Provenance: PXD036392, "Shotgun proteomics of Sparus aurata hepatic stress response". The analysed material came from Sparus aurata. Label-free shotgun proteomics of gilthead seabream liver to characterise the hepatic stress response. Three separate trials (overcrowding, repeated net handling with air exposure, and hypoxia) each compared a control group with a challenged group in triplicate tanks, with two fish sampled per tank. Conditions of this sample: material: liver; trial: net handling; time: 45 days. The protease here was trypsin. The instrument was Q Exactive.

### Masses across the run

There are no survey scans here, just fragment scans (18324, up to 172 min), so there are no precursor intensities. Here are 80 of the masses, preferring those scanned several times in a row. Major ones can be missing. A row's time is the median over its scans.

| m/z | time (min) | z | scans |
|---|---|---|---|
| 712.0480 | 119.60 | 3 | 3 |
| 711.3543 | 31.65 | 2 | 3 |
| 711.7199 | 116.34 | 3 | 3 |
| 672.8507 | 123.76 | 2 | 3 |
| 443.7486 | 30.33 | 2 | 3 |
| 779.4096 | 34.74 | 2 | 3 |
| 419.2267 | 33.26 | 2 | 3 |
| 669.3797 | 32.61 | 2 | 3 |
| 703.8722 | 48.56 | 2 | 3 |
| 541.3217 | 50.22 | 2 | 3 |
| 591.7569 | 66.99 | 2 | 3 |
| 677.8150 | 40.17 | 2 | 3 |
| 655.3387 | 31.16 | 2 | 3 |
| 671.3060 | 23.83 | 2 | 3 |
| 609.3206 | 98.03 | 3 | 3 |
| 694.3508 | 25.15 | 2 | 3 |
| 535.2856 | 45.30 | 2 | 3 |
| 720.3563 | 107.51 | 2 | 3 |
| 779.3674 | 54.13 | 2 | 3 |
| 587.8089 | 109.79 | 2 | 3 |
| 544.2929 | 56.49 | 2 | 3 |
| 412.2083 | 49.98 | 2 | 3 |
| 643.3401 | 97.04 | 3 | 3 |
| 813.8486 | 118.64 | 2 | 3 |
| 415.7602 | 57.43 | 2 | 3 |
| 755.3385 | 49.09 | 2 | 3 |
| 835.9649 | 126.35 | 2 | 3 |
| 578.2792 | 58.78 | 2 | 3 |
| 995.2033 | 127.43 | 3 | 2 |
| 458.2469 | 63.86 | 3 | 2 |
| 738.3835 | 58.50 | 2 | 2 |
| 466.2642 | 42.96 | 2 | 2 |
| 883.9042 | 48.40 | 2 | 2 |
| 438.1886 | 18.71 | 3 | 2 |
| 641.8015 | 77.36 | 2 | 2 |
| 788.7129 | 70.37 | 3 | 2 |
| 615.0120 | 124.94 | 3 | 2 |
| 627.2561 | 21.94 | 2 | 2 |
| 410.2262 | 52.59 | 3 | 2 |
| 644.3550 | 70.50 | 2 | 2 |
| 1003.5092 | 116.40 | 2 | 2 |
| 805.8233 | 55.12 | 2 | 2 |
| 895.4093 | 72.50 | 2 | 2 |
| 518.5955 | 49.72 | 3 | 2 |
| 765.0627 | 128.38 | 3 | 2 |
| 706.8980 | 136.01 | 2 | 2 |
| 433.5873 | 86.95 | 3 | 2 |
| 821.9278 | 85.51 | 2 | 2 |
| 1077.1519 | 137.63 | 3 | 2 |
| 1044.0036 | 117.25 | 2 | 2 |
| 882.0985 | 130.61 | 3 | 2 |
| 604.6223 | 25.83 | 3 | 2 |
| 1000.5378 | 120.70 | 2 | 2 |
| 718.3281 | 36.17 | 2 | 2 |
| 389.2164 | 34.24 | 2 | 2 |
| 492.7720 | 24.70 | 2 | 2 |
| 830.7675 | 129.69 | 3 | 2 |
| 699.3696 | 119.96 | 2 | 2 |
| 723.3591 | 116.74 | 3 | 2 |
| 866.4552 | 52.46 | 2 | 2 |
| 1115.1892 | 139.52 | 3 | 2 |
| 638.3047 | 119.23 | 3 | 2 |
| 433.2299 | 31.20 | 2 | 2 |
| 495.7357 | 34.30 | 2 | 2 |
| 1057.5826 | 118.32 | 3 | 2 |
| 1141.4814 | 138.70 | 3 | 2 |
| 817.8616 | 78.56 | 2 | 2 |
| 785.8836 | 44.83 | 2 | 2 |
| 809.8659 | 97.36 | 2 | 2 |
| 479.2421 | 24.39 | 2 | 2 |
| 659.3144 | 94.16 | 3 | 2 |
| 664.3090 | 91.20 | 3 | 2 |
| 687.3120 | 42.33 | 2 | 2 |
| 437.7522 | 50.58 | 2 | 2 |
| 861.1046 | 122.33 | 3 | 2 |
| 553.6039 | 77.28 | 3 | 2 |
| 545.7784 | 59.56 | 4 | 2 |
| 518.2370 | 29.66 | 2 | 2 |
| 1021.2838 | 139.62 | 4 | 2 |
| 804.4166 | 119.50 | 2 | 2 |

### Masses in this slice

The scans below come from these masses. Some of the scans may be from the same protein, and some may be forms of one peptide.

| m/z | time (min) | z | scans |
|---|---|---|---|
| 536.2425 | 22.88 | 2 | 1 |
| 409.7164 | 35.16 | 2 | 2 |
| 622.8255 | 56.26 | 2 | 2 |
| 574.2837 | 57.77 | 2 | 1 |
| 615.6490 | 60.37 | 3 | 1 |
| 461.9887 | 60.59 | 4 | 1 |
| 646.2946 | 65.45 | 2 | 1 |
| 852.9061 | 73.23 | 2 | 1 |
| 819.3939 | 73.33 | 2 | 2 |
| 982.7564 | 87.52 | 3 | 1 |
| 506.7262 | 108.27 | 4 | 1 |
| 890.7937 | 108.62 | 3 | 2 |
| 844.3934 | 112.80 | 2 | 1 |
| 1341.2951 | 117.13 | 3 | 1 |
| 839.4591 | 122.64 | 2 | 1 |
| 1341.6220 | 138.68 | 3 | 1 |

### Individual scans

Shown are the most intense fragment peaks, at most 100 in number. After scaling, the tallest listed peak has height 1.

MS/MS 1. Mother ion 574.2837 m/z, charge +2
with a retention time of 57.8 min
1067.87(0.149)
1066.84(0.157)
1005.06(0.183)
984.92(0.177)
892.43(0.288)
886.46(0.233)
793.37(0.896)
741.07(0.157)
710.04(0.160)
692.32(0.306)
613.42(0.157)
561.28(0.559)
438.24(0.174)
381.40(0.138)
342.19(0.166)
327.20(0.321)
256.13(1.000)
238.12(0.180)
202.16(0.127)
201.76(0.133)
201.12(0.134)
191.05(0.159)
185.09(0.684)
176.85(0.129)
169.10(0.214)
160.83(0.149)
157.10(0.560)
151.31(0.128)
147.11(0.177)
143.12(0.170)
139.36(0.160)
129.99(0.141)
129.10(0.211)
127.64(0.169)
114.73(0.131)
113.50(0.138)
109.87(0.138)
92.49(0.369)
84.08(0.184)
Rank 1: SPAVTMPTMGR, probability 0.99
From: Methylmalonate-semialdehyde/malonate-semialdehyde dehydrogenase [acylating], mitochondrial (ALDH6A1, A0A671UE45)
Matched peaks:
157.10 → a2
169.10 → internal PA
185.09 → b2
201.12 → internal VT
238.12 → b3-18
256.13 → b3
438.24 → b5-18
561.28 → y5
692.32 → y6
793.37 → y7
892.43 → y8

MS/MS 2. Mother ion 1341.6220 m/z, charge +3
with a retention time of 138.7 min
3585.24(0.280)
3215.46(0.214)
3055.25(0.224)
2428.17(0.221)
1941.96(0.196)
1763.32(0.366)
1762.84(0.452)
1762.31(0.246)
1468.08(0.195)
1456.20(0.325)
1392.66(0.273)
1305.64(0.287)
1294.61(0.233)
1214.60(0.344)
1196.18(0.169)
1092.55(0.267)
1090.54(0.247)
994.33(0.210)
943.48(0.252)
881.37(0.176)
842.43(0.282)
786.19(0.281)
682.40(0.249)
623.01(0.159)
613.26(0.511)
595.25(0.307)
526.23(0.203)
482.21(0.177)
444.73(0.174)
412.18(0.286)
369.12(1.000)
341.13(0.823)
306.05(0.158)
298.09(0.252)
Rank 1: C(cam)PGALPEGQNSPQVC(cam)PYGLYAEQ(deam)LSGSAFTC(cam)PRPANK, probability 0.70; C(cam)PGALPEGQNSPQVC(cam)PYGLYAEQLSGSAFTC(cam)PRPANK with an M+1 precursor, probability 0.10; another sequence or form, probability 0.20
From: Homogentisate 1,2-dioxygenase (HGD, A0A671WMF0), if the peptide is right
Matched peaks, taking the likeliest candidate:
412.18 → internal PEGQ
526.23 → internal PEGQN
613.26 → internal PEGQNS
682.40 → y6
842.43 → y7
943.48 → y8
1090.54 → y9
1214.60 → y22^2
1294.61 → y23^2
1305.64 → y12
1392.66 → y13
1762.84 → y32^2
2428.17 → y22

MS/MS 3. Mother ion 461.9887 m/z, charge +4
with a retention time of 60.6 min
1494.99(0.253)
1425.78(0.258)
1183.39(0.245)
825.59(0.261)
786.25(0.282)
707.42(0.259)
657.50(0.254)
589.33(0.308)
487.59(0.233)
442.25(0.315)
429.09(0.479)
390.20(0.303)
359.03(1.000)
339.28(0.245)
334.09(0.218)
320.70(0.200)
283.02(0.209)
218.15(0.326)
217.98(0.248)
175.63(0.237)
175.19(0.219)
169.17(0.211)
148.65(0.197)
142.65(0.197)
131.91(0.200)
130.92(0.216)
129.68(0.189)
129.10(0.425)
Rank 1: KVDFVAGLHTVC(cam)GAGDAK, probability 0.60; another sequence or form, probability 0.40
From: Homogentisate 1,2-dioxygenase (HGD, A0A671WMF0), if the peptide is right
Matched peaks:
129.10 → y1-18
218.15 → y2
390.20 → y4
589.33 → b5

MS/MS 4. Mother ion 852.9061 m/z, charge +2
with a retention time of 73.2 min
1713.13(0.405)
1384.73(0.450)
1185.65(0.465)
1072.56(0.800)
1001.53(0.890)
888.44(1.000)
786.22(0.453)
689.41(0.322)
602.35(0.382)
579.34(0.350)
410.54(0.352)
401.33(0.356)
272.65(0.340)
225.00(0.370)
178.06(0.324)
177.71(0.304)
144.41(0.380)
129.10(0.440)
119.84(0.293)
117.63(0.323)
Rank 1: C(cam)C(cam)AQLALGNDNEVLK, probability 0.90
From: Aspartate aminotransferase (GOT2, A0A671UCE4)
Matched peaks:
129.10 → y1-18
602.35 → y5
888.44 → y8
1001.53 → y9
1072.56 → y10
1185.65 → y11
1384.73 → y13

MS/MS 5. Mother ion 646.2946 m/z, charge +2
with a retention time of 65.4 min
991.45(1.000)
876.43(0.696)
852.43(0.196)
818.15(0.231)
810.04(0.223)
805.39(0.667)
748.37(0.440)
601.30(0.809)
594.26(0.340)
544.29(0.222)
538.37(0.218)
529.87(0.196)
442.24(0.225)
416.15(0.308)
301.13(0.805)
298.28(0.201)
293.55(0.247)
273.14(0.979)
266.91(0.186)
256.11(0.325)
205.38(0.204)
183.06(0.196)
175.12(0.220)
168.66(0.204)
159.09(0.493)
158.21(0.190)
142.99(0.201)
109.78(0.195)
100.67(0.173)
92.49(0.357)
Rank 1: NWDAGFGGPGASR, probability 0.99
From: Carboxypeptidase A4 (CPA2, A0A671TW43)
Matched peaks:
159.09 → imm W
175.12 → y1
273.14 → a2
301.13 → b2
416.15 → b3
544.29 → y6
601.30 → y7
748.37 → y8
805.39 → y9
876.43 → y10
991.45 → y11

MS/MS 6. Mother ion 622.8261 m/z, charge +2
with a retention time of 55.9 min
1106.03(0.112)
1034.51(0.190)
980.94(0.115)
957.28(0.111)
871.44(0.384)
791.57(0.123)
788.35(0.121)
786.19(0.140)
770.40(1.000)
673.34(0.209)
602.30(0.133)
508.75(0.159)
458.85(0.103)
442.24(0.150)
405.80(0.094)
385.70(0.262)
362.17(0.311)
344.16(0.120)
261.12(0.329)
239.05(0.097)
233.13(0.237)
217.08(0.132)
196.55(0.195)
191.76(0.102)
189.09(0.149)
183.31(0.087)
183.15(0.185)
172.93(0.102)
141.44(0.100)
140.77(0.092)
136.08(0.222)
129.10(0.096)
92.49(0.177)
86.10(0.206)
Rank 1: IPYTPAAVC(cam)PR, probability 0.99
From: UDP-glucose 6-dehydrogenase (UGDH, A0A671TG73)
Matched peaks:
86.10 → imm L/I
136.08 → imm Y
183.15 → a2
233.13 → internal PY-28
261.12 → internal PY
344.16 → internal PYT-18
362.17 → internal PYT
385.70 → y7^2
508.75 → y9-18^2
602.30 → y5
673.34 → y6
770.40 → y7
871.44 → y8
1034.51 → y9

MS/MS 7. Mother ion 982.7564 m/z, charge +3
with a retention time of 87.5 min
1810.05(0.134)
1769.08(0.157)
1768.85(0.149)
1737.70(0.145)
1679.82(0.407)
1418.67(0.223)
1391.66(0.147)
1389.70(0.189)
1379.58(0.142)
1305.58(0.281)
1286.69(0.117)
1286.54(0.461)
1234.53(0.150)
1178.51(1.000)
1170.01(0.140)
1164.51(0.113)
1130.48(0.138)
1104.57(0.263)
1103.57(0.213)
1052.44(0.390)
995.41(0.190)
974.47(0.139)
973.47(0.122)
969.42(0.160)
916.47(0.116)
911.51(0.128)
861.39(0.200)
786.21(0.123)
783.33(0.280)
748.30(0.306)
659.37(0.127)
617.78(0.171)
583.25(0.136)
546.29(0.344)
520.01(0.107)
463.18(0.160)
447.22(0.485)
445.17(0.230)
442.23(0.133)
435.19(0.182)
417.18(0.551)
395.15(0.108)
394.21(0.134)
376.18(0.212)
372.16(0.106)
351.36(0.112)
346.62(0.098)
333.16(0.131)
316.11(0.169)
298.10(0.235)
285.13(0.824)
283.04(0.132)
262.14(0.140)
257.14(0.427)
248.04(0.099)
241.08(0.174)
Rank 1: EEGFQPGGASLHSMMTPHGPDAEC(cam)FEK, probability 0.90
From: Homogentisate 1,2-dioxygenase (HGD, A0A671WMF0)
Matched peaks:
241.08 → b2-18
298.10 → b3-18
316.11 → b3
333.16 → internal GFQ
435.19 → a4
445.17 → b4-18
463.18 → b4
583.25 → y4
783.33 → y6
995.41 → y8
1052.44 → y9
1170.01 → y22-17^2
1178.51 → y22^2
1286.54 → y11
Looks chimeric with: HFSGFGDISTNAAIVANDK (2+, m/z 982.48): y2 262.14, b2 285.13, b3 372.16, y3 376.18, y4 447.22, y5 546.29, y6 659.37, b7 748.30, b8 861.39, y11 1103.57, b13 1305.58, b14 1418.67, y17 1679.82

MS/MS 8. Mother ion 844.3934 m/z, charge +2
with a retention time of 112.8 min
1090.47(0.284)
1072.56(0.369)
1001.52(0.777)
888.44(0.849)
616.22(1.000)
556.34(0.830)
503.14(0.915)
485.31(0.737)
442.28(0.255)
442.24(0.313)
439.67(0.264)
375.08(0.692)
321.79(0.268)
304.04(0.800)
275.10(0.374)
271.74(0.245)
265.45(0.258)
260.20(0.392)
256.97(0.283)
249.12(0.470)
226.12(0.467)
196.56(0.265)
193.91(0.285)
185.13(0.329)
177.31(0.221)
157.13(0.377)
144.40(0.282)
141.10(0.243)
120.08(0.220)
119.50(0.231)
Relative to scan 4, this peptide measures about 17.03 Da lighter. Recurring here: that scan's y8, y9 and y10.
Rank 1: C(pyrocam)C(cam)AQLALGNDNEVLK, probability 0.90
From: Aspartate aminotransferase (GOT2, A0A671UCE4)
Matched peaks:
157.13 → internal LA-28
185.13 → internal LA
260.20 → y2
304.04 → b2
375.08 → b3
503.14 → b4
616.22 → b5
888.44 → y8
1001.52 → y9
1072.56 → y10

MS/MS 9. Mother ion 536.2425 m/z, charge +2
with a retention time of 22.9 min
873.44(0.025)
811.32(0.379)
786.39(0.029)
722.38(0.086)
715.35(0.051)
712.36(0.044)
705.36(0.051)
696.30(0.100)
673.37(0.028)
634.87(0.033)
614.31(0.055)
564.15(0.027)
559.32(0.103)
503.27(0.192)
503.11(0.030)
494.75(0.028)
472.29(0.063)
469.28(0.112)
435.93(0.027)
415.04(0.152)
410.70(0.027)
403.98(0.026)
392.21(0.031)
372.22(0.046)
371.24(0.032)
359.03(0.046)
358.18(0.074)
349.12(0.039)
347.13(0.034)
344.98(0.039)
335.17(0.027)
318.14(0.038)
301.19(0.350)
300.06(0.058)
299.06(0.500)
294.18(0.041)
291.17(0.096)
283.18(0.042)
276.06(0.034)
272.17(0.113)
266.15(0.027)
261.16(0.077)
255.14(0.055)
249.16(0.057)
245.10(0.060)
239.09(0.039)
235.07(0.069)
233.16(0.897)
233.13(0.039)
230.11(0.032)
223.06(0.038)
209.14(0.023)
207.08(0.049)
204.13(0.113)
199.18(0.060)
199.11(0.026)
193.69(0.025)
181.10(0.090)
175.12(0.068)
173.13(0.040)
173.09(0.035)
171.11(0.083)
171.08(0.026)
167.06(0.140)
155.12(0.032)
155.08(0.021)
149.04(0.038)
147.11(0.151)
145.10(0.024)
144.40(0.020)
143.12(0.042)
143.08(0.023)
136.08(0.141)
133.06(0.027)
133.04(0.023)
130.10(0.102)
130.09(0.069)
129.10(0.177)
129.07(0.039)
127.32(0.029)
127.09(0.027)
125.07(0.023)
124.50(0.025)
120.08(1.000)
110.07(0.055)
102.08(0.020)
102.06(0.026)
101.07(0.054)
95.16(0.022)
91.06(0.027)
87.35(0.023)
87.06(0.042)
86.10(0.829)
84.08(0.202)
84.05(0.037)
Rank 1: FIDC(cam)GSTSGK, probability 0.99
From: NPC intracellular cholesterol transporter 2 (NPC2, A0A671U8U5)
Matched peaks:
84.08 → imm K-17
86.10 → imm L/I
120.08 → imm F
129.10 → y1-18
130.09 → y1-17
133.04 → imm C(cam)
147.11 → y1
204.13 → y2
233.16 → a2
261.16 → b2
276.06 → internal DC(cam)
291.17 → y3
358.18 → b3-18
392.21 → y4
696.30 → y7
811.32 → y8
Looks chimeric with: GATGATGPMGPR (2+, m/z 536.76): b2 129.07, y1 175.12, b3 230.11, y2 272.17, y6 614.31, y7 715.35, y8 786.39

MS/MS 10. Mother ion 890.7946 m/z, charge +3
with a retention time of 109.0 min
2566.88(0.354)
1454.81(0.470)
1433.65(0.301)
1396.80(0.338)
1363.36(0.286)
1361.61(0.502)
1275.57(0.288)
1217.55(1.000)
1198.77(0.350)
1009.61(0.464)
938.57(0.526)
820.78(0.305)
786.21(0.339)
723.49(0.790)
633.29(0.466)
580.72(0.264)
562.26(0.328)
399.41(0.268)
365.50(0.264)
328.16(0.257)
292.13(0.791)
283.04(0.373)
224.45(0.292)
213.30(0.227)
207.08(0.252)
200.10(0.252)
Rank 1: RLLNLLSQAQTASGPMVEQASQDGR, probability 0.90
From: Apolipoprotein A-II (apoa2, A0A671WM58)
Matched peaks:
200.10 → internal QA
328.16 → internal QAQ
562.26 → y5
633.29 → y6
723.49 → b6
938.57 → b8
1009.61 → b9
1217.55 → y11
1361.61 → y13
1396.80 → b13

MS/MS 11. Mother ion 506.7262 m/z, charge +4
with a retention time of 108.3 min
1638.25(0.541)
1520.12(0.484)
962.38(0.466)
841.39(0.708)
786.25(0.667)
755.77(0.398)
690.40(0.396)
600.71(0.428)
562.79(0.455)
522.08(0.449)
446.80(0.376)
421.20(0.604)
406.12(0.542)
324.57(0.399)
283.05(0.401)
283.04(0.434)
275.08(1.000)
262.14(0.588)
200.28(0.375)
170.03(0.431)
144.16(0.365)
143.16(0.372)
Rank 1: NC(cam)MSEFMGLIHGHYEAK, probability 0.90
From: Homogentisate 1,2-dioxygenase (HGD, A0A671WMF0)
Matched peaks:
275.08 → b2
406.12 → b3
421.20 → y7^2
562.79 → y10^2
841.39 → y7

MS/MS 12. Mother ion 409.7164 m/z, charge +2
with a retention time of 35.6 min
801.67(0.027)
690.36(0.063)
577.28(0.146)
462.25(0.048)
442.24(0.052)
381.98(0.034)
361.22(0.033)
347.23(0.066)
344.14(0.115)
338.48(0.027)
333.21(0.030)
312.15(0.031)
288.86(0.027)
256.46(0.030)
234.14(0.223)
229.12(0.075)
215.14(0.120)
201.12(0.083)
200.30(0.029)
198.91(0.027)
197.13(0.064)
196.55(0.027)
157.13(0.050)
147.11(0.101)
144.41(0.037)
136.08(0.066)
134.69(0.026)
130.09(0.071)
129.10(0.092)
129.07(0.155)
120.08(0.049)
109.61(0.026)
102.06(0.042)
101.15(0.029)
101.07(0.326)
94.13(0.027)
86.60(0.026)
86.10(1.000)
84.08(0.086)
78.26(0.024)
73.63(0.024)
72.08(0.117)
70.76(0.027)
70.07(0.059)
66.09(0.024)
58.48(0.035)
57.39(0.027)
Rank 1: GALDDISK, probability 0.99
From: Aspartate aminotransferase (GOT2, A0A671UCE4)
Matched peaks:
84.08 → imm K-17
86.10 → imm L/I
101.07 → a2
129.07 → b2
129.10 → y1-18
130.09 → y1-17
147.11 → y1
201.12 → internal IS
229.12 → internal LD
234.14 → y2
344.14 → internal LDD
347.23 → y3
462.25 → y4
577.28 → y5
690.36 → y6

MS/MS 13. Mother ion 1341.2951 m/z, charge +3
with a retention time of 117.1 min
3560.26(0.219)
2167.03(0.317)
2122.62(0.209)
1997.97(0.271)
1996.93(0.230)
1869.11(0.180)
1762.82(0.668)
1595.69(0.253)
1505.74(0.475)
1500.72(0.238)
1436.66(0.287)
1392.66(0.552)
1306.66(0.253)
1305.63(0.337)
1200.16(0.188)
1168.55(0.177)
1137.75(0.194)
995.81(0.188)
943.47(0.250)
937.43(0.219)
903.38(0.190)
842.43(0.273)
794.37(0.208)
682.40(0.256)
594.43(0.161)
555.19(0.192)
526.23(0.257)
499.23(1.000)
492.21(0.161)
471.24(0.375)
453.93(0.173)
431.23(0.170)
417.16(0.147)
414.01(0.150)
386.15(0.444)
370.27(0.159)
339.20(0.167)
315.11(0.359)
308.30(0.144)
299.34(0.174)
Rank 1: C(cam)PGALPEGQNSPQVC(cam)PYGLYAEQLSGSAFTC(cam)PRPANK, probability 0.90
From: Homogentisate 1,2-dioxygenase (HGD, A0A671WMF0)
Matched peaks:
315.11 → b3
339.20 → internal PGAL
386.15 → b4
431.23 → internal PYGL
471.24 → a5
492.21 → internal YAEQ
499.23 → b5
526.23 → internal PEGQN
682.40 → y6
842.43 → y7
943.47 → y8
1305.63 → y12
1392.66 → y13
1505.74 → y14
1595.69 → b15
1996.93 → y18

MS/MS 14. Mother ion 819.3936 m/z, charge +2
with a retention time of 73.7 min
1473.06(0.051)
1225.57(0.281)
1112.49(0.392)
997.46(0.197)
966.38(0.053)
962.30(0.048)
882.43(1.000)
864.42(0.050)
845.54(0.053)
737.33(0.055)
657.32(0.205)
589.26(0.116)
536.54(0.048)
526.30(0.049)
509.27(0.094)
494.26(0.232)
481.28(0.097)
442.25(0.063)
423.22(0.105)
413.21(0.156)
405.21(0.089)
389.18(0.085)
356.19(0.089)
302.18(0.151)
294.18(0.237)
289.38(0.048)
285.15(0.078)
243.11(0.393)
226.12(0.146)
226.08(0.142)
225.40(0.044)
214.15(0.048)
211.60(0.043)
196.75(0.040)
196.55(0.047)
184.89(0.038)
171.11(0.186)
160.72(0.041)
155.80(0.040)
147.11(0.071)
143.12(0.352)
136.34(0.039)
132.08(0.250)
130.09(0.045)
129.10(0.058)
Rank 1: AVNQLDDPQYAEFK, probability 0.99
From: Apolipoprotein A-I (apoa1, O42175)
Matched peaks:
129.10 → y1-18
130.09 → y1-17
143.12 → a2
147.11 → y1
171.11 → b2
226.12 → internal PQ
243.11 → internal NQ
285.15 → b3
294.18 → y2
356.19 → internal NQL
389.18 → internal PQY
405.21 → y3-18
413.21 → b4
423.22 → y3
494.26 → y4
509.27 → b5-17
526.30 → b5
589.26 → internal PQYAE
657.32 → y5
864.42 → y7-18
882.43 → y7
997.46 → y8
1112.49 → y9
1225.57 → y10

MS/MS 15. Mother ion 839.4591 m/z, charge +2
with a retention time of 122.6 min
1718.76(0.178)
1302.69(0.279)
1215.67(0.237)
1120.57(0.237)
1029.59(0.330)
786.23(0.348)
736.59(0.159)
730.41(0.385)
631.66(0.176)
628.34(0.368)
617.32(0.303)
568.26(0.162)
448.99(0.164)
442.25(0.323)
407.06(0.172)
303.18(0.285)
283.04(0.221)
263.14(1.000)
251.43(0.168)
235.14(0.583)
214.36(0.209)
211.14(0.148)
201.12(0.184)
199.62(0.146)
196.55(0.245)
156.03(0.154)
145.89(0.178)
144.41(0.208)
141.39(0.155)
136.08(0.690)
Rank 1: VYLSADSLVLNLQDK, probability 0.90
From: Prohibitin (PHB2, A0A671UQP8)
Matched peaks:
136.08 → imm Y
201.12 → internal LS
235.14 → a2
263.14 → b2
617.32 → y5
730.41 → y6
1029.59 → y9
1302.69 → y12

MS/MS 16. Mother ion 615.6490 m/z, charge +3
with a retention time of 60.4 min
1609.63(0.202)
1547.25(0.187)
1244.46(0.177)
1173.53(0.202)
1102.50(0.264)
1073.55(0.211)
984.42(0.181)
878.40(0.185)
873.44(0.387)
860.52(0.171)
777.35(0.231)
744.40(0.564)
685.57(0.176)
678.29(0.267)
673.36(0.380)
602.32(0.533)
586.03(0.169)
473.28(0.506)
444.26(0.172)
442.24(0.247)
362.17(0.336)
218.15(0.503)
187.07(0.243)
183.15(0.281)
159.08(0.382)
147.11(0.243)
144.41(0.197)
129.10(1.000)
Rank 1: KVDFVAGLHTVC(cam)GAGDAK, probability 0.90
From: Homogentisate 1,2-dioxygenase (HGD, A0A671WMF0)
Matched peaks:
129.10 → y1-18
147.11 → y1
218.15 → y2
678.29 → y7
777.35 → y8
878.40 → y9
Looks chimeric with: DATDDRVTVEAAEAVQR (3+, m/z 615.97): b2 187.07, y4 473.28, y5 602.32, y6 673.36, y7 744.40, y8 873.44, y10 1073.55, b10 1102.50

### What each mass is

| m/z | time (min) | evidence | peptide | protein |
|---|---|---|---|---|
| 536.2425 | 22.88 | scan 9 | FIDC(cam)GSTSGK | NPC2 |
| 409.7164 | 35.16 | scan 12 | GALDDISK | GOT2 |
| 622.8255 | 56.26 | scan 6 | IPYTPAAVC(cam)PR | UGDH |
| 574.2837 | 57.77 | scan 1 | SPAVTMPTMGR | ALDH6A1 |
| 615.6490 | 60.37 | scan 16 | KVDFVAGLHTVC(cam)GAGDAK | HGD |
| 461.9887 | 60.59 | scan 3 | KVDFVAGLHTVC(cam)GAGDAK (uncertain) | HGD, if the peptide is right |
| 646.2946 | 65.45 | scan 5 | NWDAGFGGPGASR | CPA2 |
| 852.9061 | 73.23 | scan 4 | C(cam)C(cam)AQLALGNDNEVLK | GOT2 |
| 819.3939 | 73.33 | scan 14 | AVNQLDDPQYAEFK | apoa1 |
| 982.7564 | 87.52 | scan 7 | EEGFQPGGASLHSMMTPHGPDAEC(cam)FEK | HGD |
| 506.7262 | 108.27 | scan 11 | NC(cam)MSEFMGLIHGHYEAK | HGD |
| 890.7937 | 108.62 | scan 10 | RLLNLLSQAQTASGPMVEQASQDGR | apoa2 |
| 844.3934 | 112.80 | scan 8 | C(pyrocam)C(cam)AQLALGNDNEVLK | GOT2 |
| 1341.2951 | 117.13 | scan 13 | C(cam)PGALPEGQNSPQVC(cam)PYGLYAEQLSGSAFTC(cam)PRPANK | HGD |
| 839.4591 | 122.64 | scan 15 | VYLSADSLVLNLQDK | PHB2 |
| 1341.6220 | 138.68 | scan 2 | C(cam)PGALPEGQNSPQVC(cam)PYGLYAEQ(deam)LSGSAFTC(cam)PRPANK (uncertain) | HGD, if the peptide is right |

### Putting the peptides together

- Scans 4, 8 and 12: 2 peptides of Aspartate aminotransferase (GOT2, A0A671UCE4). These scans cover residues 106-120 and 191-198 of its 428 residues.
- Scans 7, 11, 13 and 16: 4 peptides of Homogentisate 1,2-dioxygenase (HGD, A0A671WMF0). These scans cover residues 21-57, 109-126 and 347-390 of its 453 residues. Scans 2 and 3 may belong here too.